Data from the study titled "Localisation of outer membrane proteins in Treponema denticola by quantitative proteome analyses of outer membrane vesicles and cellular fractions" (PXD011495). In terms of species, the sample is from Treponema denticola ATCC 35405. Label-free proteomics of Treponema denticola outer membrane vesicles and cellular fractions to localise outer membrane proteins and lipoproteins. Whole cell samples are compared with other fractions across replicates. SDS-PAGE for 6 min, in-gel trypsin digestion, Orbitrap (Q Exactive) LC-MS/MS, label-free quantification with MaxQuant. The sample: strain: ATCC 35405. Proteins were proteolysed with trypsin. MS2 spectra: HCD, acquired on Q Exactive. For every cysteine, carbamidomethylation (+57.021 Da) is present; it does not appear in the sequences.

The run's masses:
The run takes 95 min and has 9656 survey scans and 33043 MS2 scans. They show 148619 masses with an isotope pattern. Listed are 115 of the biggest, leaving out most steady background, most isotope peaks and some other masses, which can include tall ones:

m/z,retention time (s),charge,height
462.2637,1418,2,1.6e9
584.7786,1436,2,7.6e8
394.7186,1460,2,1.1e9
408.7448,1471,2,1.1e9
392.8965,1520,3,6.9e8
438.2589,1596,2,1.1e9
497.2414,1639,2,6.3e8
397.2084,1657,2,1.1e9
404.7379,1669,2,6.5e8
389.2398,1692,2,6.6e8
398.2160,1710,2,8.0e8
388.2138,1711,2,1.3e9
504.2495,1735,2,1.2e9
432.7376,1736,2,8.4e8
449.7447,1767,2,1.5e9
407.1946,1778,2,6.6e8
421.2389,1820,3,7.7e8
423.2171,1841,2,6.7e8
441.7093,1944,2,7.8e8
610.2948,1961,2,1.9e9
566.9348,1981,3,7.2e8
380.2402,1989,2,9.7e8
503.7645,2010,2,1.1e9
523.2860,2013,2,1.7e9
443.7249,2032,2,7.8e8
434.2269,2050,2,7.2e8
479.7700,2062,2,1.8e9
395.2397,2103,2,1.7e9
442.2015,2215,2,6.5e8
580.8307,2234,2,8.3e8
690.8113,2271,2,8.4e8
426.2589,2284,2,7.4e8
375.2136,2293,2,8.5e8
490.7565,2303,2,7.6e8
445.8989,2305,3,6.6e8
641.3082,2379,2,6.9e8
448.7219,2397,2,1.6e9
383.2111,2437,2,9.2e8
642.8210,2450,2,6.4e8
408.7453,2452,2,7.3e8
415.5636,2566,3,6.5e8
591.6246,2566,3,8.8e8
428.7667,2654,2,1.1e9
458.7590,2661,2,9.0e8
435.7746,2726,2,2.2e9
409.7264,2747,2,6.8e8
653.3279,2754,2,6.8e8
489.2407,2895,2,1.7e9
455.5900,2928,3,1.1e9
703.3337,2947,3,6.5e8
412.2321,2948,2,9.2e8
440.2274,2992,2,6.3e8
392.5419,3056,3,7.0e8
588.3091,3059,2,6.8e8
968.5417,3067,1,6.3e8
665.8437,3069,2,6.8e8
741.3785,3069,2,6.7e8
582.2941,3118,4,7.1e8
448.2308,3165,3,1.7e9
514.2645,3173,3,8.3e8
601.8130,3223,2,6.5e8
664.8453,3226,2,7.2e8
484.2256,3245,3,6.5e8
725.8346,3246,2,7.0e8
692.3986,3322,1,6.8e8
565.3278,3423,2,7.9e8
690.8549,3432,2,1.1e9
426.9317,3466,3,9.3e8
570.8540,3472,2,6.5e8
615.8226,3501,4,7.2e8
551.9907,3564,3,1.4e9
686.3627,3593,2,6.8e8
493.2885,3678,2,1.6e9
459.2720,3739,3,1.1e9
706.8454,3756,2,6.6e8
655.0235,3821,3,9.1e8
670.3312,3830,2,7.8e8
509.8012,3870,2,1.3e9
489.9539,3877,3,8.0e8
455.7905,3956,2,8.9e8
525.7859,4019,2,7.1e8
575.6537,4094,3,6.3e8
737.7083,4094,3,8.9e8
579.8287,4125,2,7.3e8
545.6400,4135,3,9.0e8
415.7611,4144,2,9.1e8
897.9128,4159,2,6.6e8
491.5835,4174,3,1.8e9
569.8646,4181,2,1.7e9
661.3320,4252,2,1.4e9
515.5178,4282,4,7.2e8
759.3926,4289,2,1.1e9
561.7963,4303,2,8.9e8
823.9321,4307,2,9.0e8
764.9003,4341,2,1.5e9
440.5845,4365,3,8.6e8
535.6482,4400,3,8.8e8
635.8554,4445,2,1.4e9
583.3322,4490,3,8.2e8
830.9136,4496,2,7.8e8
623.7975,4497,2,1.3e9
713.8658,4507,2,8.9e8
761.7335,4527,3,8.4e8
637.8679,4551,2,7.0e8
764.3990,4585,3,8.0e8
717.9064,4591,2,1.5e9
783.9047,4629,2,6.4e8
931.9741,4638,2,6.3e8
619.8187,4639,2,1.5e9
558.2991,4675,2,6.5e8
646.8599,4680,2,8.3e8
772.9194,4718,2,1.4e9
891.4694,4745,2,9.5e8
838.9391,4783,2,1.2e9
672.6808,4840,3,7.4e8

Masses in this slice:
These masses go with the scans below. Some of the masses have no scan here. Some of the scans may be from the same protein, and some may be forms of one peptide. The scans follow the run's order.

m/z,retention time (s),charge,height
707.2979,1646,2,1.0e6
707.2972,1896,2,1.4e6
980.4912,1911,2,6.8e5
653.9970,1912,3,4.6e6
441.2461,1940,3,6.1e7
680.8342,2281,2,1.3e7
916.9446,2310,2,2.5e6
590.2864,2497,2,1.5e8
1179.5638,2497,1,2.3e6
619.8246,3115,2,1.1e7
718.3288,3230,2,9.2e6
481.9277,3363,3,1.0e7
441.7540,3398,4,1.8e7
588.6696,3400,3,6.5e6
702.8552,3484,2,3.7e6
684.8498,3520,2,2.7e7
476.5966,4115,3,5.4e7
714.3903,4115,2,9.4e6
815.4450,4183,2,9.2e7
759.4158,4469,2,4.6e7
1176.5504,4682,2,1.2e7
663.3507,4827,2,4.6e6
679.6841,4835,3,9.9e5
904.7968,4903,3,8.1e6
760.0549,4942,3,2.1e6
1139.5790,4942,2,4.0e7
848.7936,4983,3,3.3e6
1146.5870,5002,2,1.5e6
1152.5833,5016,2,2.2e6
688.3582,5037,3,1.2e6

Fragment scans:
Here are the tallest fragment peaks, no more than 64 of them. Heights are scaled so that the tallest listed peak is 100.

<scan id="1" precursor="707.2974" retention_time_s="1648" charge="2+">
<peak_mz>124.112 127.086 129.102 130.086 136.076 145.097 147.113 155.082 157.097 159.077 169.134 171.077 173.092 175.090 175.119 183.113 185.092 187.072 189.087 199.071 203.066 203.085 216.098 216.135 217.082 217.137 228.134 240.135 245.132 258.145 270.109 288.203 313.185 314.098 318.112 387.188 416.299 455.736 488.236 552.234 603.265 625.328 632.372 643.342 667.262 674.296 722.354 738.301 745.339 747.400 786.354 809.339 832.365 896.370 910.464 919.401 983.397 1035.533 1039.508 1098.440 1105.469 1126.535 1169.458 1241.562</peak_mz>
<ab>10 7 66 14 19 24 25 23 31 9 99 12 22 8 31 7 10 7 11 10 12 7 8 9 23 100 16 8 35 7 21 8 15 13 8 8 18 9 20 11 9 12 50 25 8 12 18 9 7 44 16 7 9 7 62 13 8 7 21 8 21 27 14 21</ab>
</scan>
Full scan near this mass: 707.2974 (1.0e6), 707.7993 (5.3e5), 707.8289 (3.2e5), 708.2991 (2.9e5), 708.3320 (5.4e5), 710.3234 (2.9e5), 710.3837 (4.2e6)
Peptide call: IMADSSAADM[+15.9949]EEK [0.99]
From: Conserved domain protein (TDE_1460, Q73MP8)
Peak annotations: 147.11 y1, 552.23 y4, 667.26 y5, 738.30 y6, 809.34 y7, 896.37 y8, 983.40 y9, 1098.44 y10, 1169.46 y11, 245.13 b2, 129.10 y1-H2O, 130.09 y1-NH3, 258.15 y2-H2O, 387.19 y3-H2O, 488.24 y4-CH4SO, 603.27 y5-CH4SO, 674.30 y6-CH4SO, 745.34 y7-CH4SO, 832.37 y8-CH4SO, 919.40 y9-CH4SO, 1105.47 y11-CH4SO, 217.14 a2, 318.11 internal-MAD

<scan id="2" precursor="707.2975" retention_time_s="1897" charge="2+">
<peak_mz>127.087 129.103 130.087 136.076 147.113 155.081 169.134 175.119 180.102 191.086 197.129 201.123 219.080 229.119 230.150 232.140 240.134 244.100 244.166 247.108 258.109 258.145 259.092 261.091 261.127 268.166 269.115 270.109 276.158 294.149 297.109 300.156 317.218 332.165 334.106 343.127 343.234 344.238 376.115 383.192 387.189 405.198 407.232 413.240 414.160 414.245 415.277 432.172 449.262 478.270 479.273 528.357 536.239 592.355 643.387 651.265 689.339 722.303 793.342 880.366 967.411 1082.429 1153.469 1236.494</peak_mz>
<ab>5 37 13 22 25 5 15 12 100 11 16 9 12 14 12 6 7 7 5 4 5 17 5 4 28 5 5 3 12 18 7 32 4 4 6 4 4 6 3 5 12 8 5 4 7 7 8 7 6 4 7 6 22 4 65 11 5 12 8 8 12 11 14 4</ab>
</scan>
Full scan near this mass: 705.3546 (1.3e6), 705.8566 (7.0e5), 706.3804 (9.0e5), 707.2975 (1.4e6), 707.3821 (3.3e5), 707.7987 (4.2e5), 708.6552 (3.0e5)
Peptide call: IM[+15.9949]ADSSAADMEEK [0.99]
From: Conserved domain protein (TDE_1460, Q73MP8)
Peak annotations: 147.11 y1, 276.16 y2, 405.20 y3, 536.24 y4, 651.27 y5, 722.30 y6, 793.34 y7, 880.37 y8, 967.41 y9, 1082.43 y10, 1153.47 y11, 261.13 b2, 332.17 b3, 129.10 y1-H2O, 130.09 y1-NH3, 258.15 y2-H2O, 387.19 y3-H2O, 432.17 y8-NH3²⁺, 197.13 b2-CH4SO, 268.17 b3-CH4SO, 383.19 b4-CH4SO, 258.11 internal-AAD, 334.11 internal-M[+15.9949]AD, 376.12 internal-DME

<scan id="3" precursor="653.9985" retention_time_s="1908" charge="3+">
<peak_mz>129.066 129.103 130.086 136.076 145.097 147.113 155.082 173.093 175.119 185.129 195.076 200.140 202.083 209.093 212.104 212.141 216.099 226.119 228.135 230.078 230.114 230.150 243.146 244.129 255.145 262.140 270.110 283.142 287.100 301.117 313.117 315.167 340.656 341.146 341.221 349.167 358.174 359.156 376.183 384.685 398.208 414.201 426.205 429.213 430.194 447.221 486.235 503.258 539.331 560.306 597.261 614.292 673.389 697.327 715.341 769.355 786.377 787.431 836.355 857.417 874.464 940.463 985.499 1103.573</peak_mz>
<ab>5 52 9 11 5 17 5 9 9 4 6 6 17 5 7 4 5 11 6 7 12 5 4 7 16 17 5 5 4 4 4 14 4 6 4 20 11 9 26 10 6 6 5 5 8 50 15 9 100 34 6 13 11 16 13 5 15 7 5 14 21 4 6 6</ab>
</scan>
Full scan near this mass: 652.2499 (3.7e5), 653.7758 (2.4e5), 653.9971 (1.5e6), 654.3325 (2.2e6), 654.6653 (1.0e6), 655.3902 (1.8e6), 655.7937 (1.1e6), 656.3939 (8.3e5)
Peptide call: KNDGAQTAATQSNIIANDK [0.99]
From: Conserved domain protein (TDE_1460, Q73MP8)
Peak annotations: 147.11 y1, 262.14 y2, 376.18 y3, 447.22 y4, 560.31 y5, 673.39 y6, 787.43 y7, 874.46 y8, 1103.57 y10, 243.15 b2, 358.17 b3, 486.24 b5, 614.29 b6, 715.34 b7, 786.38 b8, 857.42 b9, 429.21 b9²⁺, 129.10 y1-H2O, 130.09 y1-NH3, 244.13 y2-H2O, 359.16 y3-NH3, 430.19 y4-NH3, 985.50 y9-NH3, 226.12 b2-NH3, 341.15 b3-NH3, 597.26 b6-NH3, 697.33 b7-H2O, 349.17 b7-H2O²⁺, 769.36 b8-NH3, 384.69 b8-H2O²⁺, 129.07 internal-GA, 145.10 internal-TA-CO, 155.08 internal-TA-H2O, 173.09 internal-TA, 185.13 internal-IA, 200.14 internal-NI-CO, 202.08 internal-SN, 212.10 internal-QT-H2O, 216.10 internal-QS, 228.14 internal-NI, 230.08 internal-ND, 230.11 internal-QT, 287.10 internal-NDG, 301.12 internal-AND, 315.17 internal-SNI, 341.22 internal-NII, 414.20 internal-IAND

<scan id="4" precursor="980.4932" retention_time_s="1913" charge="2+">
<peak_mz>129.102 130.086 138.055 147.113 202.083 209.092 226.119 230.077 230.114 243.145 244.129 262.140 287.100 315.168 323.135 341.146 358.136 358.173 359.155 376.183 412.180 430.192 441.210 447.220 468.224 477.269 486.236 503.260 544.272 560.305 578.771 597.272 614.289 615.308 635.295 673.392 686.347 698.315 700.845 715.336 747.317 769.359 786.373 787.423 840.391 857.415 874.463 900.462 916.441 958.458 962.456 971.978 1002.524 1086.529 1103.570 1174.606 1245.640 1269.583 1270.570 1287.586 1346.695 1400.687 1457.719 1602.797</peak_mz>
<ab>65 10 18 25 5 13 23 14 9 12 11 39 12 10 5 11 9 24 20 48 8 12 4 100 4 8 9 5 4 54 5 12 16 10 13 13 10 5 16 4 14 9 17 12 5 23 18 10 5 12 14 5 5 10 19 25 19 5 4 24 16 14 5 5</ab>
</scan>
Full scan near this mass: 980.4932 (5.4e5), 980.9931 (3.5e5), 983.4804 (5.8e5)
Same neutral mass as scan 3, in a different charge state and at about the same time. Recurring here: scan 3's y2, y3, y4, y5, y6, y7, y8 and y10.
Peptide call: KNDGAQTAATQSNIIANDK [0.99]
From: Conserved domain protein (TDE_1460, Q73MP8)
Peak annotations: 147.11 y1, 262.14 y2, 376.18 y3, 447.22 y4, 560.31 y5, 673.39 y6, 787.42 y7, 874.46 y8, 1002.52 y9, 1103.57 y10, 1174.61 y11, 1245.64 y12, 1346.70 y13, 1602.80 y16, 916.44 y18²⁺, 243.15 b2, 358.17 b3, 486.24 b5, 614.29 b6, 715.34 b7, 786.37 b8, 857.42 b9, 958.46 b10, 1086.53 b11, 1287.59 b13, 1400.69 b14, 700.85 b14²⁺, 129.10 y1-H2O, 130.09 y1-NH3, 244.13 y2-H2O, 359.16 y3-NH3, 430.19 y4-NH3, 1457.72 y14-NH3, 226.12 b2-NH3, 341.15 b3-NH3, 468.22 b5-H2O, 597.27 b6-NH3, 698.32 b7-NH3, 769.36 b8-NH3, 840.39 b9-NH3, 578.77 b12-NH3²⁺, 1269.58 b13-H2O, 1270.57 b13-NH3, 635.30 b13-H2O²⁺, 971.98 prec-NH3²⁺, 202.08 internal-SN, 230.08 internal-ND, 230.11 internal-QT, 287.10 internal-NDG, 315.17 internal-SNI, 358.14 internal-NDGA

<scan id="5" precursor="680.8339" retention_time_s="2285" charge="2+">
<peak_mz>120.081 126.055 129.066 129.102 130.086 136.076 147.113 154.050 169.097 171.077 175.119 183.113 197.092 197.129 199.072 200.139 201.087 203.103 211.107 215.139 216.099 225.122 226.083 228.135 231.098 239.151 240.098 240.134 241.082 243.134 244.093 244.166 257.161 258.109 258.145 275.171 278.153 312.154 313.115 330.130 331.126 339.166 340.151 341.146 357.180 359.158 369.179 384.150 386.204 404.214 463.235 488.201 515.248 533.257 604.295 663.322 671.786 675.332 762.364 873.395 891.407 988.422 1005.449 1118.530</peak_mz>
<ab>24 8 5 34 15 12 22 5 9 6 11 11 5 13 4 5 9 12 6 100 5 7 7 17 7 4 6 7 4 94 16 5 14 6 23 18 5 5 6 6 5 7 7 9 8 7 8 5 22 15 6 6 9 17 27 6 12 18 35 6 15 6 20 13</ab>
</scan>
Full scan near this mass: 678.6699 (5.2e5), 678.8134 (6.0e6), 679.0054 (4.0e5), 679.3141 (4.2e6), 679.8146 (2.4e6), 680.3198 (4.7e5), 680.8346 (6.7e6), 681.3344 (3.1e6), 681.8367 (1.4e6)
Peptide call: LELNESAAEEQK [0.99]
From: Conserved domain protein (TDE_1460, Q73MP8)
Peak annotations: 147.11 y1, 275.17 y2, 404.21 y3, 533.26 y4, 604.30 y5, 675.33 y6, 762.36 y7, 891.41 y8, 1005.45 y9, 1118.53 y10, 243.13 b2, 129.10 y1-H2O, 130.09 y1-NH3, 257.16 y2-H2O, 258.15 y2-NH3, 386.20 y3-H2O, 515.25 y4-H2O, 873.40 y8-H2O, 988.42 y9-NH3, 225.12 b2-H2O, 215.14 a2, 200.14 internal-LN-CO, 201.09 internal-AE, 216.10 internal-NE-CO, 226.08 internal-NE-H2O, 228.14 internal-LN, 240.10 internal-EQ-H2O, 244.09 internal-NE, 258.11 internal-EQ, 313.12 internal-NES-H2O, 330.13 internal-AEE, 331.13 internal-NES, 339.17 internal-ELN-H2O, 357.18 internal-ELN, 359.16 internal-ESAA

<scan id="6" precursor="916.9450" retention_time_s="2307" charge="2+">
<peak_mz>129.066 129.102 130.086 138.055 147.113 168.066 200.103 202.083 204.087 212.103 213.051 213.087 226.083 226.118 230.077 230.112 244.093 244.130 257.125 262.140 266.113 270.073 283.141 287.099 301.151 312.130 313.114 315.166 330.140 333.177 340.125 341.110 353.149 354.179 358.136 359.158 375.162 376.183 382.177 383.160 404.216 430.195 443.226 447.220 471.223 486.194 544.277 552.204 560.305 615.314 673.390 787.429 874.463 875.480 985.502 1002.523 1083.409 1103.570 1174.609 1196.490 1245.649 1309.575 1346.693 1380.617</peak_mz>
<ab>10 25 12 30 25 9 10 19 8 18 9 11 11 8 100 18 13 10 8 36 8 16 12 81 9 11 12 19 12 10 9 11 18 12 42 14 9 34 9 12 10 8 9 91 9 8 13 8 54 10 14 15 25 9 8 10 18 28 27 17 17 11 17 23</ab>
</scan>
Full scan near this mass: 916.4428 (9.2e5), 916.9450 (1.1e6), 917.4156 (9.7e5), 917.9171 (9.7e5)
Peptide call: NDGAQTAATQSNIIANDK via the M+1 peak [0.99]
From: Conserved domain protein (TDE_1460, Q73MP8)
Peak annotations: 147.11 y1, 262.14 y2, 376.18 y3, 447.22 y4, 560.31 y5, 673.39 y6, 787.43 y7, 874.46 y8, 1002.52 y9, 1103.57 y10, 1174.61 y11, 1245.65 y12, 1346.69 y13, 230.08 b2, 287.10 b3, 358.14 b4, 486.19 b5, 129.10 y1-H2O, 130.09 y1-NH3, 244.13 y2-H2O, 359.16 y3-NH3, 430.20 y4-NH3, 985.50 y9-NH3, 213.05 b2-NH3, 270.07 b3-NH3, 340.13 b4-H2O, 341.11 b4-NH3, 202.08 a2, 330.14 a4, 129.07 internal-GA, 200.10 internal-AQ, 212.10 internal-QT-H2O, 230.11 internal-QT, 244.09 internal-DGA, 257.13 internal-GAQ, 283.14 internal-AQT-H2O, 301.15 internal-AQT, 315.17 internal-SNI, 443.23 internal-QSNI

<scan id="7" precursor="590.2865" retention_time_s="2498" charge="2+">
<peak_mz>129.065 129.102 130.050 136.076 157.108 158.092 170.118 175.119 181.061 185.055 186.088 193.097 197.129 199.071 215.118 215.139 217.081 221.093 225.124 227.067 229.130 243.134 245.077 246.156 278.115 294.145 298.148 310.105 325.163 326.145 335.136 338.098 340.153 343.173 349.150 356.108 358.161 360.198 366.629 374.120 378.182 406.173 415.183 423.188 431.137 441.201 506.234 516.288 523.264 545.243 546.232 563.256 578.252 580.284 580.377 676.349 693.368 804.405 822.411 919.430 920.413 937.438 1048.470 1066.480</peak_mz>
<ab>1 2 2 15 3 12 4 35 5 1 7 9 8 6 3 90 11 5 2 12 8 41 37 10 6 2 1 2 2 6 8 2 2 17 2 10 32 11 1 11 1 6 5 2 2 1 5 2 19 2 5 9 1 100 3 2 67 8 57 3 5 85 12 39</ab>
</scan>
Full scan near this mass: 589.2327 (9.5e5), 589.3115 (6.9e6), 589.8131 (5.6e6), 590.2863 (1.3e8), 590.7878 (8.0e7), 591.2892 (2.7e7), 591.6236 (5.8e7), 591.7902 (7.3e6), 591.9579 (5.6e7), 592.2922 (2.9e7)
Peptide call: IEDELGYNAR [0.99]
From: Enolase (eno, Q73P50)
Peak annotations: 175.12 y1, 246.16 y2, 360.20 y3, 523.26 y4, 580.28 y5, 693.37 y6, 822.41 y7, 937.44 y8, 1066.48 y9, 243.13 b2, 358.16 b3, 157.11 y1-H2O, 158.09 y1-NH3, 229.13 y2-NH3, 343.17 y3-NH3, 506.23 y4-NH3, 563.26 y5-NH3, 804.41 y7-H2O, 919.43 y8-H2O, 920.41 y8-NH3, 1048.47 y9-H2O, 225.12 b2-H2O, 340.15 b3-H2O, 215.14 a2, 186.09 internal-NA, 193.10 internal-GY-CO, 217.08 internal-ED-CO, 221.09 internal-GY, 227.07 internal-ED-H2O, 245.08 internal-ED, 278.12 internal-YN, 335.14 internal-GYN, 349.15 internal-YNA, 356.11 internal-EDE-H2O, 374.12 internal-EDE, 406.17 internal-GYNA, 415.18 internal-DELG, 136.08 immonium Y

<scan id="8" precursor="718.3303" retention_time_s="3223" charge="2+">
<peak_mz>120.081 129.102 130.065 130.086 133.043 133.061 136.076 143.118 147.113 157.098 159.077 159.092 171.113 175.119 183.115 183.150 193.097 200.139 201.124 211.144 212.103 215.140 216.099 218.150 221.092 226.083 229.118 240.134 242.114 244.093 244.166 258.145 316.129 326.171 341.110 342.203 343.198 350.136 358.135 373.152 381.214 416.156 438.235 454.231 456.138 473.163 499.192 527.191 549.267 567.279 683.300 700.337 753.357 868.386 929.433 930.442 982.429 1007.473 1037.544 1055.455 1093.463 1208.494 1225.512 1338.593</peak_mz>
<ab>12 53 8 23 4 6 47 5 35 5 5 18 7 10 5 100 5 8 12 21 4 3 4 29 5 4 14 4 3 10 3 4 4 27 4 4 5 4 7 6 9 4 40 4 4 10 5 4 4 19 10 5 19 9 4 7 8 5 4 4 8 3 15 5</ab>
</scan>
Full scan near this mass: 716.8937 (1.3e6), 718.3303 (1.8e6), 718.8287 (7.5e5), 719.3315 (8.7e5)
Peptide call: PLDQNDWEGYAK [0.99]
From: Enolase (eno, Q73P50)
Peak annotations: 147.11 y1, 218.15 y2, 381.21 y3, 438.24 y4, 567.28 y5, 753.36 y6, 868.39 y7, 982.43 y8, 1225.51 y10, 1338.59 y11, 211.14 b2, 326.17 b3, 454.23 b4, 683.30 b6, 129.10 y1-H2O, 130.09 y1-NH3, 200.14 y2-H2O, 201.12 y2-NH3, 549.27 y5-H2O, 1093.46 y9-NH3, 1208.49 y10-NH3, 183.15 a2, 193.10 internal-GY-CO, 216.10 internal-DQ-CO, 221.09 internal-GY, 229.12 internal-LD, 244.09 internal-DQ, 316.13 internal-WE, 350.14 internal-EGY, 358.14 internal-DQN, 373.15 internal-WEG, 416.16 internal-NDW, 473.16 internal-DQND, 136.08 immonium Y, 159.09 immonium W

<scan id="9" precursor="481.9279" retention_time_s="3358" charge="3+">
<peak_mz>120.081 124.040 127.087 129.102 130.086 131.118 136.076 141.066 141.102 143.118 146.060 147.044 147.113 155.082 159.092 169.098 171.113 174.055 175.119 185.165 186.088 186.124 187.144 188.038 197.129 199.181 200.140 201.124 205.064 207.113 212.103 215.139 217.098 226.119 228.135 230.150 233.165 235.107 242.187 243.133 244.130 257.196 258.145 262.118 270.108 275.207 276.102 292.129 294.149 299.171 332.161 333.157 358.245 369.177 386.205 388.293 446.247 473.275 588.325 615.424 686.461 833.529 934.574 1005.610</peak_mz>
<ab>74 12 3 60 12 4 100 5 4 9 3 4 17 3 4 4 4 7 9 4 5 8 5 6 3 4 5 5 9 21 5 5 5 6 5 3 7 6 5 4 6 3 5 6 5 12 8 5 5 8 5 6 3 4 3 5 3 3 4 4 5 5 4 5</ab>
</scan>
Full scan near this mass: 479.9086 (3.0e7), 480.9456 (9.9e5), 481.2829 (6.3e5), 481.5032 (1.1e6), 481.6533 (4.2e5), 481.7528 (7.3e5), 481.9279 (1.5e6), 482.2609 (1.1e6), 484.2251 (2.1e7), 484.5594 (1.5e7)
Peptide call: YAGM[+15.9949]ATFANLIKK [0.99]
From: Enolase (eno, Q73P50)
Peak annotations: 147.11 y1, 275.21 y2, 388.29 y3, 615.42 y5, 686.46 y6, 833.53 y7, 934.57 y8, 1005.61 y9, 235.11 b2, 292.13 b3, 129.10 y1-H2O, 130.09 y1-NH3, 257.20 y2-H2O, 217.10 b2-H2O, 207.11 a2, 186.09 internal-AN, 200.14 internal-NL-CO, 205.06 internal-GM[+15.9949], 228.14 internal-NL, 242.19 internal-IK, 276.10 internal-AGM[+15.9949], 299.17 internal-ANL, 333.16 internal-FAN, 120.08 immonium F, 136.08 immonium Y

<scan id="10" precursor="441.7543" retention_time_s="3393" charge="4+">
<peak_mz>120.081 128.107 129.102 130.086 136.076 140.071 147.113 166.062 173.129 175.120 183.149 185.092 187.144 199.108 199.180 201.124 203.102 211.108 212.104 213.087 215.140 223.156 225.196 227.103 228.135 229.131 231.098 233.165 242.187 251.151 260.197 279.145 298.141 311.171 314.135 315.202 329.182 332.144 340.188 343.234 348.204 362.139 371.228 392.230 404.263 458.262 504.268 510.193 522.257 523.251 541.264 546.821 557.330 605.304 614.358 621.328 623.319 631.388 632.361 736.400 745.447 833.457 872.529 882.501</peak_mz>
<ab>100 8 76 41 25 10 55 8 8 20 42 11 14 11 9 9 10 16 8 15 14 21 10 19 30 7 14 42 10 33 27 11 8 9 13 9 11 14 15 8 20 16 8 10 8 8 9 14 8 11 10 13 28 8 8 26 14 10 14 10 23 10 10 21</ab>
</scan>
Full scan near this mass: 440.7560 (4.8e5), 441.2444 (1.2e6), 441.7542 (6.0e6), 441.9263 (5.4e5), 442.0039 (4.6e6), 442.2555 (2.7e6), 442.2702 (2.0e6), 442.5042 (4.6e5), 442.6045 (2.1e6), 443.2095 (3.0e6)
Peptide call: VQTETLPIHLKDEIK [0.99]
From: Conserved domain protein (TDE_1460, Q73MP8)
Peak annotations: 147.11 y1, 260.20 y2, 504.27 y4, 632.36 y5, 745.45 y6, 546.82 y9²⁺, 228.14 b2, 329.18 b3, 882.50 b8, 129.10 y1-H2O, 130.09 y1-NH3, 242.19 y2-H2O, 371.23 y3-H2O, 614.36 y5-H2O, 211.11 b2-NH3, 311.17 b3-H2O, 541.26 b5-H2O, 314.14 internal-TET-H2O, 332.14 internal-TET, 348.20 internal-PIH

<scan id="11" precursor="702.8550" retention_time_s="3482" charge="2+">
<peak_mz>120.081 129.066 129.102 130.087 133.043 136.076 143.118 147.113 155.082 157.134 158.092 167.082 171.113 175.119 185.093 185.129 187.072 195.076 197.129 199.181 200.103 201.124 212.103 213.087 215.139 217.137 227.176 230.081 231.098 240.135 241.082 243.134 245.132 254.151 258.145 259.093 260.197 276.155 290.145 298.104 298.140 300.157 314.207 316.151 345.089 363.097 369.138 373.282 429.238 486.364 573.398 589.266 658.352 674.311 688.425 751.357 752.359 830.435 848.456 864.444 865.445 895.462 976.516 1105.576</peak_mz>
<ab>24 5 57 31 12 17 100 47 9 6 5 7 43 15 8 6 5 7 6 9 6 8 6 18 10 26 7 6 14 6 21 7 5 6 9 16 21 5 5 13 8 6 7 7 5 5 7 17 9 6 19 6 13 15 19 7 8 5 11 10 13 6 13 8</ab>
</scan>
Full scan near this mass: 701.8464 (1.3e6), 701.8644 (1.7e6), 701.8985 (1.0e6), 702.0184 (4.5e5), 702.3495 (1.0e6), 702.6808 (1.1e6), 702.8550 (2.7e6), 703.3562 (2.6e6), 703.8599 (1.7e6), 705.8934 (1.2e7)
Peptide call: GIEEGACN[+0.9840]SILIK [0.99]
From: Enolase (eno, Q73P50)
Peak annotations: 147.11 y1, 260.20 y2, 373.28 y3, 486.36 y4, 573.40 y5, 688.43 y6, 848.46 y7, 976.52 y9, 171.11 b2, 300.16 b3, 129.10 y1-H2O, 130.09 y1-NH3, 143.12 a2, 129.07 internal-GA, 187.07 internal-EG, 199.18 internal-IL-CO, 201.12 internal-SI, 215.14 internal-IE-CO, 227.18 internal-IL, 231.10 internal-EE-CO, 241.08 internal-EE-H2O, 243.13 internal-IE, 259.09 internal-EE, 298.14 internal-N[+0.9840]SI-H2O, 314.21 internal-SIL, 316.15 internal-N[+0.9840]SI, 345.09 internal-CN[+0.9840]S-H2O, 363.10 internal-CN[+0.9840]S, 429.24 internal-N[+0.9840]SIL, 133.04 immonium C(cam)

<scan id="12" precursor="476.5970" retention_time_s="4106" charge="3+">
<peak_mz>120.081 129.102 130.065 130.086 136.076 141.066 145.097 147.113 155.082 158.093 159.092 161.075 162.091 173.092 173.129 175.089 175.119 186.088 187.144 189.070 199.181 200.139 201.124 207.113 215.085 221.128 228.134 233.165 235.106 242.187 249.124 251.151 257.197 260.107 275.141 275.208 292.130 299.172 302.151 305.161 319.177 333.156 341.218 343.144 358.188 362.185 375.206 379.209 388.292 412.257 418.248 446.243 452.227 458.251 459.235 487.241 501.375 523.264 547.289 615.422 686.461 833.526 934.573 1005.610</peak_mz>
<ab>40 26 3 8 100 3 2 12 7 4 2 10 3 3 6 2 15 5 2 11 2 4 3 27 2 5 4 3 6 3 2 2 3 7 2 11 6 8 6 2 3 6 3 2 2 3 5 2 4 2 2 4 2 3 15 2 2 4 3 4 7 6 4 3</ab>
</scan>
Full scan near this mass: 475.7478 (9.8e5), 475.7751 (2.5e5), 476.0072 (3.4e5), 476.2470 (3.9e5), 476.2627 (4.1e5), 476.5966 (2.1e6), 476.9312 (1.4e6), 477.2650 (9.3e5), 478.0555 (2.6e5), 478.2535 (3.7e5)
Against scan 9, the neutral mass is about 15.99 Da lighter. Shared peaks include that scan's y1, y2, y3, y5, y6, y7, y8 and y9.
Peptide call: YAGMATFANLIKK [0.99]
From: Enolase (eno, Q73P50)
Peak annotations: 147.11 y1, 275.21 y2, 388.29 y3, 501.38 y4, 615.42 y5, 686.46 y6, 833.53 y7, 934.57 y8, 1005.61 y9, 235.11 b2, 292.13 b3, 129.10 y1-H2O, 130.09 y1-NH3, 257.20 y2-H2O, 207.11 a2, 145.10 internal-AT-CO, 155.08 internal-AT-H2O, 158.09 internal-AN-CO, 161.08 internal-GM-CO, 173.09 internal-AT, 186.09 internal-AN, 189.07 internal-GM, 200.14 internal-NL-CO, 221.13 internal-TF-CO, 228.13 internal-NL, 242.19 internal-IK, 249.12 internal-TF, 260.11 internal-AGM, 299.17 internal-ANL, 333.16 internal-FAN, 341.22 internal-NLI, 412.26 internal-ANLI, 446.24 internal-FANL, 120.08 immonium F, 136.08 immonium Y

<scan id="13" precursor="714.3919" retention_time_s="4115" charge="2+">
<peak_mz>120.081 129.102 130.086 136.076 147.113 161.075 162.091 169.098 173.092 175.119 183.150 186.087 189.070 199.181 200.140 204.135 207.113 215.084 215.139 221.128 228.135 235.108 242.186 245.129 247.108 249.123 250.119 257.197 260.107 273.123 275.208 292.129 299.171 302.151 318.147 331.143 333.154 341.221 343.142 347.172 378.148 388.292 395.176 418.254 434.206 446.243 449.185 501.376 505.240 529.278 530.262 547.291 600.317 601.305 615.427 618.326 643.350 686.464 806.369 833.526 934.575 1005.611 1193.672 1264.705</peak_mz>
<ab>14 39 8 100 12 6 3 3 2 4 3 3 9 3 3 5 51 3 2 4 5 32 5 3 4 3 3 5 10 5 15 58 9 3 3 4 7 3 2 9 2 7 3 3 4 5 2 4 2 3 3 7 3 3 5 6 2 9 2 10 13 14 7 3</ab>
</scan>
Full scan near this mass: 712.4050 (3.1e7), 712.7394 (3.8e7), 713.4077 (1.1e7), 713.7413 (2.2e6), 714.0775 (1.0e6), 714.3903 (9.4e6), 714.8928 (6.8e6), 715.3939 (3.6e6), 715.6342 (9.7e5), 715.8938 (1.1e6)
The same neutral mass as scan 12, at another charge and at about the same time. The peaks in common include that scan's y1, y2, y3, y4, y6, y7, y8 and y9.
Peptide call: YAGMATFANLIKK [0.99]
From: Enolase (eno, Q73P50)
Peak annotations: 147.11 y1, 275.21 y2, 388.29 y3, 501.38 y4, 686.46 y6, 833.53 y7, 934.58 y8, 1005.61 y9, 1193.67 y11, 1264.71 y12, 235.11 b2, 292.13 b3, 129.10 y1-H2O, 130.09 y1-NH3, 257.20 y2-H2O, 207.11 a2, 161.08 internal-GM-CO, 173.09 internal-AT, 186.09 internal-AN, 189.07 internal-GM, 200.14 internal-NL-CO, 221.13 internal-TF-CO, 228.14 internal-NL, 242.19 internal-IK, 249.12 internal-TF, 260.11 internal-AGM, 299.17 internal-ANL, 331.14 internal-AGMA, 333.15 internal-FAN, 341.22 internal-NLI, 434.21 internal-TFAN, 446.24 internal-FANL, 120.08 immonium F, 136.08 immonium Y

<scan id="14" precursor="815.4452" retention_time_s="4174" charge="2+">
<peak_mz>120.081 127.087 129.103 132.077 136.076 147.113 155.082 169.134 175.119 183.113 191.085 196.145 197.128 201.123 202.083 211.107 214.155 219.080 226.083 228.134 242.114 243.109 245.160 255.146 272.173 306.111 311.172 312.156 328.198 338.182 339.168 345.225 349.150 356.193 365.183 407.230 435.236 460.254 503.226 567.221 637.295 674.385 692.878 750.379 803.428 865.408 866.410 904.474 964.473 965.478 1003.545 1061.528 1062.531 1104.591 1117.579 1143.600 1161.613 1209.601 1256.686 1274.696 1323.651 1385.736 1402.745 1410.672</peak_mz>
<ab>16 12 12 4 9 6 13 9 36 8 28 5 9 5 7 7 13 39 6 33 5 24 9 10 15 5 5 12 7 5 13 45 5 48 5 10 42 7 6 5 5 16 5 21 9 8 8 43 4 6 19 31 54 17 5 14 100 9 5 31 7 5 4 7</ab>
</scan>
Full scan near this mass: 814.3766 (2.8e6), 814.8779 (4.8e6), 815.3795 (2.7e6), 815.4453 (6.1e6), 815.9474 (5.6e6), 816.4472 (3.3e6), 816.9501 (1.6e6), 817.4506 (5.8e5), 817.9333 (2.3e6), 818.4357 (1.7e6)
Peptide call: LNQIGTVTETIDAVR [0.99]
From: Enolase (eno, Q73P50)
Peak annotations: 175.12 y1, 345.23 y3, 460.25 y4, 674.39 y6, 803.43 y7, 904.47 y8, 1003.55 y9, 1104.59 y10, 1161.61 y11, 1274.70 y12, 1402.75 y13, 228.13 b2, 356.19 b3, 1143.60 y11-H2O, 1256.69 y12-H2O, 1385.74 y13-NH3, 692.88 y13-H2O²⁺, 211.11 b2-NH3, 338.18 b3-H2O, 339.17 b3-NH3, 328.20 a3, 183.11 internal-TV-H2O, 201.12 internal-TV, 243.11 internal-NQ

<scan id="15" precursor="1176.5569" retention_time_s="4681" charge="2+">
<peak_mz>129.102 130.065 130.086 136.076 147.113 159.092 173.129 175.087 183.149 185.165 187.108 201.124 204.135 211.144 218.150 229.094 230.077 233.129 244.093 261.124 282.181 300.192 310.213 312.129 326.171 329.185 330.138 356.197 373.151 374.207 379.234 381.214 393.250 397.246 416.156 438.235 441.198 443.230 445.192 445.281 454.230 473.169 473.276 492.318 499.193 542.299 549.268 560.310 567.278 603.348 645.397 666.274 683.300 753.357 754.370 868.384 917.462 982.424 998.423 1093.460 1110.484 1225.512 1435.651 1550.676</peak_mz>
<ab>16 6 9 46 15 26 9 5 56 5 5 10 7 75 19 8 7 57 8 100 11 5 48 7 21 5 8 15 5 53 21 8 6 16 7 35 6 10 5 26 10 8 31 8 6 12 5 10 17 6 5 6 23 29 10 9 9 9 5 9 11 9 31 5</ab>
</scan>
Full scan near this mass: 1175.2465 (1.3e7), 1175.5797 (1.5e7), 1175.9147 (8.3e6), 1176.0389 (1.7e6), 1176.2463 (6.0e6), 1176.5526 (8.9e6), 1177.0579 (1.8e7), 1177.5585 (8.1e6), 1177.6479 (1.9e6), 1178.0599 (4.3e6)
Against scan 8, this peptide measures about 916.45 Da heavier. The peaks in common include that scan's y2, y3, y4, y5, y6, y7, y8 and y10.
Peptide call: YPIVSIEDPLDQNDWEGYAK [0.99]
From: Enolase (eno, Q73P50)
Peak annotations: 147.11 y1, 218.15 y2, 381.21 y3, 438.24 y4, 567.28 y5, 753.36 y6, 868.38 y7, 982.42 y8, 1110.48 y9, 1225.51 y10, 1435.65 y12, 1550.68 y13, 261.12 b2, 374.21 b3, 473.28 b4, 560.31 b5, 917.46 b8, 129.10 y1-H2O, 130.09 y1-NH3, 201.12 y2-NH3, 549.27 y5-H2O, 1093.46 y9-NH3, 356.20 b3-H2O, 542.30 b5-H2O, 233.13 a2, 445.28 a4, 183.15 internal-PI-CO, 187.11 internal-VS, 211.14 internal-PI, 230.08 internal-ND, 244.09 internal-DQ, 282.18 internal-IVS-H2O, 300.19 internal-IVS, 310.21 internal-PIV, 326.17 internal-DPL, 373.15 internal-WEG, 397.25 internal-PIVS, 416.16 internal-NDW, 441.20 internal-DPLD, 445.19 internal-SIED, 454.23 internal-PLDQ, 683.30 internal-PLDQND, 136.08 immonium Y, 159.09 immonium W

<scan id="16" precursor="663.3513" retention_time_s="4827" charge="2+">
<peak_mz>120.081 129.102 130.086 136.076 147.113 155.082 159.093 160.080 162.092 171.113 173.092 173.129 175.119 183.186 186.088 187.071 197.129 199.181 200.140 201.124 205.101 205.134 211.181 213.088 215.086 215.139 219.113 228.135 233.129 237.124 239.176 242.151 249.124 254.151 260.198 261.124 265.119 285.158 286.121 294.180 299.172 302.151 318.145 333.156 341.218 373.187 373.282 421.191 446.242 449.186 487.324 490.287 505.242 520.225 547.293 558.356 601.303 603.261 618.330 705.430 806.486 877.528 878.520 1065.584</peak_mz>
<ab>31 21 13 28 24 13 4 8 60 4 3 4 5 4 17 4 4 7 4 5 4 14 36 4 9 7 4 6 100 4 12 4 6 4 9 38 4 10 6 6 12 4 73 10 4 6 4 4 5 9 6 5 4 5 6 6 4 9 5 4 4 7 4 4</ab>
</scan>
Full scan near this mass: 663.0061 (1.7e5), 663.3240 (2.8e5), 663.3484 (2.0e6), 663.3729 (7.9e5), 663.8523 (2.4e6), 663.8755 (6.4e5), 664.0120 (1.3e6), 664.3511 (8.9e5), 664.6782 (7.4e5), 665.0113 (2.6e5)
Peptide call: [+26.0157]-YAGMATFANLIK [0.90]
From: Enolase (eno, Q73P50)
Peak annotations: 147.11 y1, 260.20 y2, 373.28 y3, 487.32 y4, 705.43 y6, 806.49 y7, 1065.58 y10, 261.12 b2, 318.15 b3, 449.19 b4, 520.23 b5, 129.10 y1-H2O, 130.09 y1-NH3, 603.26 b6-H2O, 162.09 a1, 233.13 a2, 421.19 a4, 155.08 internal-AT-H2O, 173.09 internal-AT, 186.09 internal-AN, 200.14 internal-NL-CO, 219.11 internal-FA, 228.14 internal-NL, 249.12 internal-TF, 299.17 internal-ANL, 333.16 internal-FAN, 341.22 internal-NLI, 446.24 internal-FANL, 120.08 immonium F, 136.08 immonium Y

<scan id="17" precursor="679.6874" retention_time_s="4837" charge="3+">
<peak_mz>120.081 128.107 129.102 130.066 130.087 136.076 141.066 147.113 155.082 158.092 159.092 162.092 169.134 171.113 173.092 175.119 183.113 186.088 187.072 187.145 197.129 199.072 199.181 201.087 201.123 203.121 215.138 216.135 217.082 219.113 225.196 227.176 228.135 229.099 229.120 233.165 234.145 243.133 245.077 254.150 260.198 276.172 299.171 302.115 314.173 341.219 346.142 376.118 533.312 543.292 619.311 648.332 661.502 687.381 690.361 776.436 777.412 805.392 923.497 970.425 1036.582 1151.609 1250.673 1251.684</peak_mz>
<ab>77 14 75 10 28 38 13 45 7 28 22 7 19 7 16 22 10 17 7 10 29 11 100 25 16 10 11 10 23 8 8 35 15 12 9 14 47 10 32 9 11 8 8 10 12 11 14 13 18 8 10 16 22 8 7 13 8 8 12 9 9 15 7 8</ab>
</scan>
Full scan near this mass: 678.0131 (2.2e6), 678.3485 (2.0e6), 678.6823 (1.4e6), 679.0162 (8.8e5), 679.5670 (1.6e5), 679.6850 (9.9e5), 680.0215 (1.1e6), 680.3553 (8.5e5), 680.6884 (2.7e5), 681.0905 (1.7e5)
Peptide call: ILNADEMVDLFKDWISK [0.99]
From: Enolase (eno, Q73P50)
Peak annotations: 147.11 y1, 234.15 y2, 533.31 y4, 648.33 y5, 776.44 y6, 923.50 y7, 1036.58 y8, 1151.61 y9, 1250.67 y10, 227.18 b2, 341.22 b3, 129.10 y1-H2O, 130.09 y1-NH3, 216.14 y2-H2O, 199.18 a2, 299.17 internal-LNA, 346.14 internal-MVD, 376.12 internal-DEM, 543.29 internal-KDWI, 120.08 immonium F, 159.09 immonium W, 1251.68 y10 isotope

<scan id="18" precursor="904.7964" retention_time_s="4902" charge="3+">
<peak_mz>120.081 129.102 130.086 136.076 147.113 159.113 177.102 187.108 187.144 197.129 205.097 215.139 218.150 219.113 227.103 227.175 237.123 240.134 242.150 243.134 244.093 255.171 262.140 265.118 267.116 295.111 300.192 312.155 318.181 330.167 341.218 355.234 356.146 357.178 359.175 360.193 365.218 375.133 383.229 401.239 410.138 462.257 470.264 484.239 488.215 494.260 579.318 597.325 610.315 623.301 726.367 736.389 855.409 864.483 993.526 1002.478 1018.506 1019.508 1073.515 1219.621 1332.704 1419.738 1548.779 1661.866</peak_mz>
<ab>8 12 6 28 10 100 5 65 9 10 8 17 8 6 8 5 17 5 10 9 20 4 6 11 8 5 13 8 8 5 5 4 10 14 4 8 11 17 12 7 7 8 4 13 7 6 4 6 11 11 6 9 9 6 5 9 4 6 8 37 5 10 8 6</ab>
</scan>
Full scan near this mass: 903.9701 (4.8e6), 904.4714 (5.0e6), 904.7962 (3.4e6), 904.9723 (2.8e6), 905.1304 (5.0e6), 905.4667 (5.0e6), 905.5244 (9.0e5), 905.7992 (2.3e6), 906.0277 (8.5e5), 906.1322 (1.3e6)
Peptide call: SVLTYMDQLLESLPEEKIEEFAK [0.99]
From: Conserved domain protein (TDE_1460, Q73MP8)
Peak annotations: 147.11 y1, 218.15 y2, 365.22 y3, 494.26 y4, 623.30 y5, 312.16 y5²⁺, 736.39 y6, 864.48 y7, 993.53 y8, 1219.62 y10, 610.32 y10²⁺, 1332.70 y11, 1419.74 y12, 1548.78 y13, 1661.87 y14, 187.11 b2, 300.19 b3, 401.24 b4, 129.10 y1-H2O, 130.09 y1-NH3, 383.23 b4-H2O, 159.11 a2, 187.14 internal-LT-CO, 197.13 internal-LT-H2O, 215.14 internal-LT, 219.11 internal-FA, 227.10 internal-PE, 227.18 internal-LL, 237.12 internal-TY-CO, 242.15 internal-QL, 243.13 internal-LE, 244.09 internal-DQ, 265.12 internal-TY, 267.12 internal-YM-CO, 295.11 internal-YM, 330.17 internal-LES, 355.23 internal-QLL, 356.15 internal-PEE, 357.18 internal-DQL, 375.13 internal-MDQ, 410.14 internal-YMD, 470.26 internal-DQLL, 484.24 internal-PEEK, 488.22 internal-MDQL, 597.33 internal-PEEKI, 726.37 internal-PEEKIE, 120.08 immonium F, 136.08 immonium Y

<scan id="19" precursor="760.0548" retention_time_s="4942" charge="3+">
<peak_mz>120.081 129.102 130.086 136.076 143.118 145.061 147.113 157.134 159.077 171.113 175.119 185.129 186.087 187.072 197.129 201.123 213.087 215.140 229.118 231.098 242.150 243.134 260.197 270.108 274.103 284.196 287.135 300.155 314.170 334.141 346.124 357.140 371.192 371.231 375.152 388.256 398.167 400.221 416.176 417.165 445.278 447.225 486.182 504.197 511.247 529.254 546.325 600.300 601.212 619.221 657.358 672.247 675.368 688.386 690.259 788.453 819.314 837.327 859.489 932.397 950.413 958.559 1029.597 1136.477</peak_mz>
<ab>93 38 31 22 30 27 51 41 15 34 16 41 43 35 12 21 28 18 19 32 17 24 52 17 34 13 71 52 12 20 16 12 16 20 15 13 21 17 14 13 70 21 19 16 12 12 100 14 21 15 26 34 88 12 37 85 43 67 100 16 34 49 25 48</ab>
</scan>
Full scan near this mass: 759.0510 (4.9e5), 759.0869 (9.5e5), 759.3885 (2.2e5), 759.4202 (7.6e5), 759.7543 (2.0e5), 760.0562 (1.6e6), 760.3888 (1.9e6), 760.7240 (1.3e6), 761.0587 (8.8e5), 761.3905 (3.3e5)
Peptide call: SGETEDAFIADLAVALETGQIK [0.99]
From: Enolase (eno, Q73P50)
Peak annotations: 147.11 y1, 260.20 y2, 388.26 y3, 445.28 y4, 546.33 y5, 675.37 y6, 788.45 y7, 859.49 y8, 958.56 y9, 1029.60 y10, 145.06 b2, 274.10 b3, 375.15 b4, 504.20 b5, 619.22 b6, 690.26 b7, 837.33 b8, 950.41 b9, 1136.48 b11, 129.10 y1-H2O, 130.09 y1-NH3, 371.23 y3-NH3, 657.36 y6-H2O, 357.14 b4-H2O, 486.18 b5-H2O, 601.21 b6-H2O, 672.25 b7-H2O, 819.31 b8-H2O, 932.40 b9-H2O, 143.12 internal-AV-CO, 157.13 internal-IA-CO, 159.08 internal-TG, 171.11 internal-AV, 185.13 internal-IA, 186.09 internal-GQ, 187.07 internal-GE, 201.12 internal-DL-CO, 213.09 internal-ET-H2O, 215.14 internal-LE-CO, 229.12 internal-DL, 231.10 internal-ET, 242.15 internal-QI, 243.13 internal-LE, 284.20 internal-LAV, 287.14 internal-TGQ, 300.16 internal-IAD, 314.17 internal-ALE, 334.14 internal-DAF, 346.12 internal-TED, 371.19 internal-ADLA, 400.22 internal-TGQI, 416.18 internal-ETGQ, 417.17 internal-GETE, 447.23 internal-DAFI, 120.08 immonium F

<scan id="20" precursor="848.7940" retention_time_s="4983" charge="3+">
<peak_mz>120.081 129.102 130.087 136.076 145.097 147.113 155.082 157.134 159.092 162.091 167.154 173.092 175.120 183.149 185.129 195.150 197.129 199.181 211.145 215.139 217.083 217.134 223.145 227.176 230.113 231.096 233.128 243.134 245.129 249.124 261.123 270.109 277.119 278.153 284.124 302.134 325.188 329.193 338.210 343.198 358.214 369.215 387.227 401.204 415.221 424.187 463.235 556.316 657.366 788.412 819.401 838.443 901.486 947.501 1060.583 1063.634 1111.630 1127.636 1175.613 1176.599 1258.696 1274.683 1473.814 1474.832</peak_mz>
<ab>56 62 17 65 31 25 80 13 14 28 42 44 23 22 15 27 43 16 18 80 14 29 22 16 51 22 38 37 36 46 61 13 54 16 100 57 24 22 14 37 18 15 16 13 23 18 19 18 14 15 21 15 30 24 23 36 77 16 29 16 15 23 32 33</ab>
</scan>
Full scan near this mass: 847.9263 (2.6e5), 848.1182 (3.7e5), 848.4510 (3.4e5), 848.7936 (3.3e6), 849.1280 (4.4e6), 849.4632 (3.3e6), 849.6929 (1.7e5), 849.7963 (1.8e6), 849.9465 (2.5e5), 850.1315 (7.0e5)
Peptide call: ATEILTQIASELVDIKNELANMK [0.99]
From: Conserved domain protein (TDE_1460, Q73MP8)
Peak annotations: 147.11 y1, 278.15 y2, 463.24 y4, 819.40 y7, 947.50 y8, 1060.58 y9, 1175.61 y10, 1274.68 y11, 173.09 b2, 302.13 b3, 415.22 b4, 129.10 y1-H2O, 130.09 y1-NH3, 261.12 y2-NH3, 401.20 y7-H2O²⁺, 155.08 b2-H2O, 284.12 b3-H2O, 145.10 a2, 387.23 a4, 325.19 internal-LTQ-H2O, 343.20 internal-LTQ

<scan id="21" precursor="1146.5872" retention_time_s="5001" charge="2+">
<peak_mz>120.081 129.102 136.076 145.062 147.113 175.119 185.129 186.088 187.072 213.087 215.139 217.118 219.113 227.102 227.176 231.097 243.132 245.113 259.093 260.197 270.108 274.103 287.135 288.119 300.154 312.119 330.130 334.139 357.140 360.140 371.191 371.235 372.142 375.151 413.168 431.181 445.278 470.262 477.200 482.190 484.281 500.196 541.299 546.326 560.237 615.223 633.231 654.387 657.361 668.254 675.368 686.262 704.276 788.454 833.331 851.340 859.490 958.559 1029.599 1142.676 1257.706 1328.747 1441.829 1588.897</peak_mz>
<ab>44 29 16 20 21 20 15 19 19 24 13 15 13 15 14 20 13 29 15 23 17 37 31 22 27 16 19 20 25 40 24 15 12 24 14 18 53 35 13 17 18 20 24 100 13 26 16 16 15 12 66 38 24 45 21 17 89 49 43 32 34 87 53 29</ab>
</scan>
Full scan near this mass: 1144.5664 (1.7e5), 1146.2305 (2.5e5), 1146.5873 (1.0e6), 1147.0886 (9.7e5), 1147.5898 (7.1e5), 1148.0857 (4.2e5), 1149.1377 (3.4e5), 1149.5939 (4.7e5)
Against scan 19, the neutral mass is about 14.02 Da heavier. Shared peaks include scan 19's y2, y4, y5, y6, y7, y8, y9 and y10. Shifted by that mass: scan 19's b6 to 633.23, b7 to 704.28, b8 to 851.34.
Peptide call: SGETE[+14.0157]DAFIADLAVALETGQIK [0.85]; another sequence or form [0.15]
From: Enolase (eno, Q73P50)
Peak annotations: 147.11 y1, 260.20 y2, 445.28 y4, 546.33 y5, 675.37 y6, 788.45 y7, 859.49 y8, 958.56 y9, 1029.60 y10, 1142.68 y11, 1257.71 y12, 1328.75 y13, 1441.83 y14, 1588.90 y15, 145.06 b2, 274.10 b3, 375.15 b4, 633.23 b6, 704.28 b7, 851.34 b8, 129.10 y1-H2O, 657.36 y6-H2O, 357.14 b4-H2O, 500.20 b5-H2O, 615.22 b6-H2O, 686.26 b7-H2O, 833.33 b8-H2O, 185.13 internal-IA, 186.09 internal-GQ, 187.07 internal-GE, 213.09 internal-ET-H2O, 217.12 internal-TE[+14.0157]-CO, 219.11 internal-AF, 227.10 internal-TE[+14.0157]-H2O, 231.10 internal-ET, 245.11 internal-TE[+14.0157], 259.09 internal-E[+14.0157]D, 270.11 internal-GET-H2O, 287.14 internal-TGQ, 288.12 internal-GET, 300.15 internal-IAD, 312.12 internal-E[+14.0157]DA-H2O, 330.13 internal-E[+14.0157]DA, 334.14 internal-DAF, 360.14 internal-TE[+14.0157]D, 371.19 internal-ADLA, 431.18 internal-GETE[+14.0157], 477.20 internal-E[+14.0157]DAF, 120.08 immonium F

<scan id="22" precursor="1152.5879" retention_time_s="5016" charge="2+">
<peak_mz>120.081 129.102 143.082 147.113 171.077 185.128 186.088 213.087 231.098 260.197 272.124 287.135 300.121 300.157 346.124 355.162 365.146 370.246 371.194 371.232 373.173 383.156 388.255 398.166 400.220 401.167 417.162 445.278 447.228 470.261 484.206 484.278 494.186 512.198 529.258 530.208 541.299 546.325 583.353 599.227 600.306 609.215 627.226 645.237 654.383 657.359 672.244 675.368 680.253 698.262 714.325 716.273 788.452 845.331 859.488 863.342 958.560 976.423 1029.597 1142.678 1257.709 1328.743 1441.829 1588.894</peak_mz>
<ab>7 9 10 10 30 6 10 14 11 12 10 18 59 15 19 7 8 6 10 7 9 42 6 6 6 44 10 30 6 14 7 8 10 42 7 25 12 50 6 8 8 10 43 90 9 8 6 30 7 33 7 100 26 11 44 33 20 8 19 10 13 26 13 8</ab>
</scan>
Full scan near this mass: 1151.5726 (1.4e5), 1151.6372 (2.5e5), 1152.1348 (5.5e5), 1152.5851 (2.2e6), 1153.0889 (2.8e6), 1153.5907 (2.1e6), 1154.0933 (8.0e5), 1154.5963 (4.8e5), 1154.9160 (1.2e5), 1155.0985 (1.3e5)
Compared with scan 19, the neutral mass is about 26.02 Da heavier. The peaks in common include that scan's y3, y4, y5, y6, y7, y8, y9 and y10. Shifted by that mass: scan 19's b2 to 171.08, b3 to 300.12, b4 to 401.17, b5 to 530.21, b6 to 645.24.
Peptide call: [+26.0157]-SGETEDAFIADLAVALETGQIK [0.90]
From: Enolase (eno, Q73P50)
Peak annotations: 147.11 y1, 260.20 y2, 388.26 y3, 445.28 y4, 546.33 y5, 675.37 y6, 788.45 y7, 859.49 y8, 958.56 y9, 1029.60 y10, 1142.68 y11, 1257.71 y12, 1328.74 y13, 1441.83 y14, 1588.89 y15, 171.08 b2, 300.12 b3, 401.17 b4, 530.21 b5, 645.24 b6, 716.27 b7, 863.34 b8, 976.42 b9, 129.10 y1-H2O, 370.25 y3-H2O, 371.23 y3-NH3, 657.36 y6-H2O, 383.16 b4-H2O, 512.20 b5-H2O, 627.23 b6-H2O, 698.26 b7-H2O, 845.33 b8-H2O, 143.08 a2, 272.12 a3, 373.17 a4, 185.13 internal-IA, 186.09 internal-GQ, 213.09 internal-ET-H2O, 231.10 internal-ET, 287.14 internal-TGQ, 300.16 internal-IAD, 346.12 internal-TED, 371.19 internal-ADLA, 400.22 internal-TGQI, 417.16 internal-GETE, 120.08 immonium F

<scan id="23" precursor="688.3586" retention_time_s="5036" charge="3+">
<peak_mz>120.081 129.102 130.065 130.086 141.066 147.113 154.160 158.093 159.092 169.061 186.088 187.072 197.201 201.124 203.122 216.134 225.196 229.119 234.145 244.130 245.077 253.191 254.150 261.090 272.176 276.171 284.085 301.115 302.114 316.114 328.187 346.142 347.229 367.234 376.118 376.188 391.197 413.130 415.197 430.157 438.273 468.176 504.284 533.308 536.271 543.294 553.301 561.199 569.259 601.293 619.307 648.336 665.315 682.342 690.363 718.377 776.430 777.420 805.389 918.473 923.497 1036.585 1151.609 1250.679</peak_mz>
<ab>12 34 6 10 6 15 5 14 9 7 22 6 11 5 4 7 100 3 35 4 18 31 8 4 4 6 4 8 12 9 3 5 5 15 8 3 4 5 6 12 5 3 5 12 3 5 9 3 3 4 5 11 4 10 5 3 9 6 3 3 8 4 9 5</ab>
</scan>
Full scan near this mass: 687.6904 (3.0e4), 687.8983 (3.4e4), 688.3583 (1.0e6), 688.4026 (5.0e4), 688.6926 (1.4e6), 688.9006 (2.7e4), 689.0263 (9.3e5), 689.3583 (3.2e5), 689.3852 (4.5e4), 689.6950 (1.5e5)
Against scan 17, this peptide measures about 26.01 Da heavier. Recurring here: that scan's y2, y4, y5, y6, y7, y8, y9 and y10. Moved by the same mass: that scan's b2 to 253.19, b3 to 367.23.
Peptide call: [+26.0157]-ILNADEMVDLFKDWISK [0.90]
From: Enolase (eno, Q73P50)
Peak annotations: 147.11 y1, 234.15 y2, 347.23 y3, 533.31 y4, 648.34 y5, 776.43 y6, 923.50 y7, 1036.59 y8, 1151.61 y9, 1250.68 y10, 253.19 b2, 367.23 b3, 438.27 b4, 553.30 b5, 682.34 b6, 129.10 y1-H2O, 130.09 y1-NH3, 216.13 y2-H2O, 536.27 b5-NH3, 665.32 b6-NH3, 225.20 a2, 158.09 internal-NA-CO, 186.09 internal-NA, 187.07 internal-AD, 201.12 internal-IS, 229.12 internal-DL, 244.13 internal-KD, 245.08 internal-DE, 261.09 internal-EM, 276.17 internal-FK, 301.12 internal-NAD, 302.11 internal-DW, 316.11 internal-ADE, 328.19 internal-VDL, 346.14 internal-MVD, 376.12 internal-DEM, 376.19 internal-DLF, 391.20 internal-FKD, 415.20 internal-DWI, 430.16 internal-NADE, 504.28 internal-DLFK, 543.29 internal-KDWI, 120.08 immonium F, 159.09 immonium W

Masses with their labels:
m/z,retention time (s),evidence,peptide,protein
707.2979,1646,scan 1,IMADSSAADM[+15.9949]EEK,Conserved domain protein (Q73MP8)
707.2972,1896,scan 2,IM[+15.9949]ADSSAADMEEK,Conserved domain protein (Q73MP8)
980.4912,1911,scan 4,KNDGAQTAATQSNIIANDK,Conserved domain protein (Q73MP8)
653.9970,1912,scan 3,KNDGAQTAATQSNIIANDK,Conserved domain protein (Q73MP8)
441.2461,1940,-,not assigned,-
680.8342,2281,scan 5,LELNESAAEEQK,Conserved domain protein (Q73MP8)
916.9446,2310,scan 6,NDGAQTAATQSNIIANDK via the M+1 peak,Conserved domain protein (Q73MP8)
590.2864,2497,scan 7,IEDELGYNAR,eno
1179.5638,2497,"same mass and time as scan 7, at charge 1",IEDELGYNAR,eno
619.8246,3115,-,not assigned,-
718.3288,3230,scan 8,PLDQNDWEGYAK,eno
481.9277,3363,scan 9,YAGM[+15.9949]ATFANLIKK,eno
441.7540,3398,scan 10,VQTETLPIHLKDEIK,Conserved domain protein (Q73MP8)
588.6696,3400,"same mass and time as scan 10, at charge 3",VQTETLPIHLKDEIK,Conserved domain protein (Q73MP8)
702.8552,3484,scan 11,GIEEGACN[+0.9840]SILIK,eno
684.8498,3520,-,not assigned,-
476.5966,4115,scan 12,YAGMATFANLIKK,eno
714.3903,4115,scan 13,YAGMATFANLIKK,eno
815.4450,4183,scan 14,LNQIGTVTETIDAVR,eno
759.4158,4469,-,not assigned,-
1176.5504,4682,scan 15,YPIVSIEDPLDQNDWEGYAK,eno
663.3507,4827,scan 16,[+26.0157]-YAGMATFANLIK,eno
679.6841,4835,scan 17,ILNADEMVDLFKDWISK,eno
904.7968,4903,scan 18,SVLTYMDQLLESLPEEKIEEFAK,Conserved domain protein (Q73MP8)
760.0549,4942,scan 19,SGETEDAFIADLAVALETGQIK,eno
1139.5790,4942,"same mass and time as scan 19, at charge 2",SGETEDAFIADLAVALETGQIK,eno
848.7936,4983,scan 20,ATEILTQIASELVDIKNELANMK,Conserved domain protein (Q73MP8)
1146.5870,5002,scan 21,SGETE[+14.0157]DAFIADLAVALETGQIK,eno
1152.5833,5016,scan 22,[+26.0157]-SGETEDAFIADLAVALETGQIK,eno
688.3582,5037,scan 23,[+26.0157]-ILNADEMVDLFKDWISK,eno

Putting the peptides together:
- Scans 1, 2, 3, 4, 5, 6, 10, 18 and 20: 7 peptides of Conserved domain protein (TDE_1460, Q73MP8). These scans cover residues 363-375, 445-486 and 728-777 of its 794 residues.
- Scans 7, 8, 9, 11, 12, 13, 14, 15, 16, 17, 19, 21, 22 and 23: 9 peptides of Enolase (eno, Q73P50). These scans cover residues 266-302, 329-356, 371-392 and 411-433 of its 433 residues.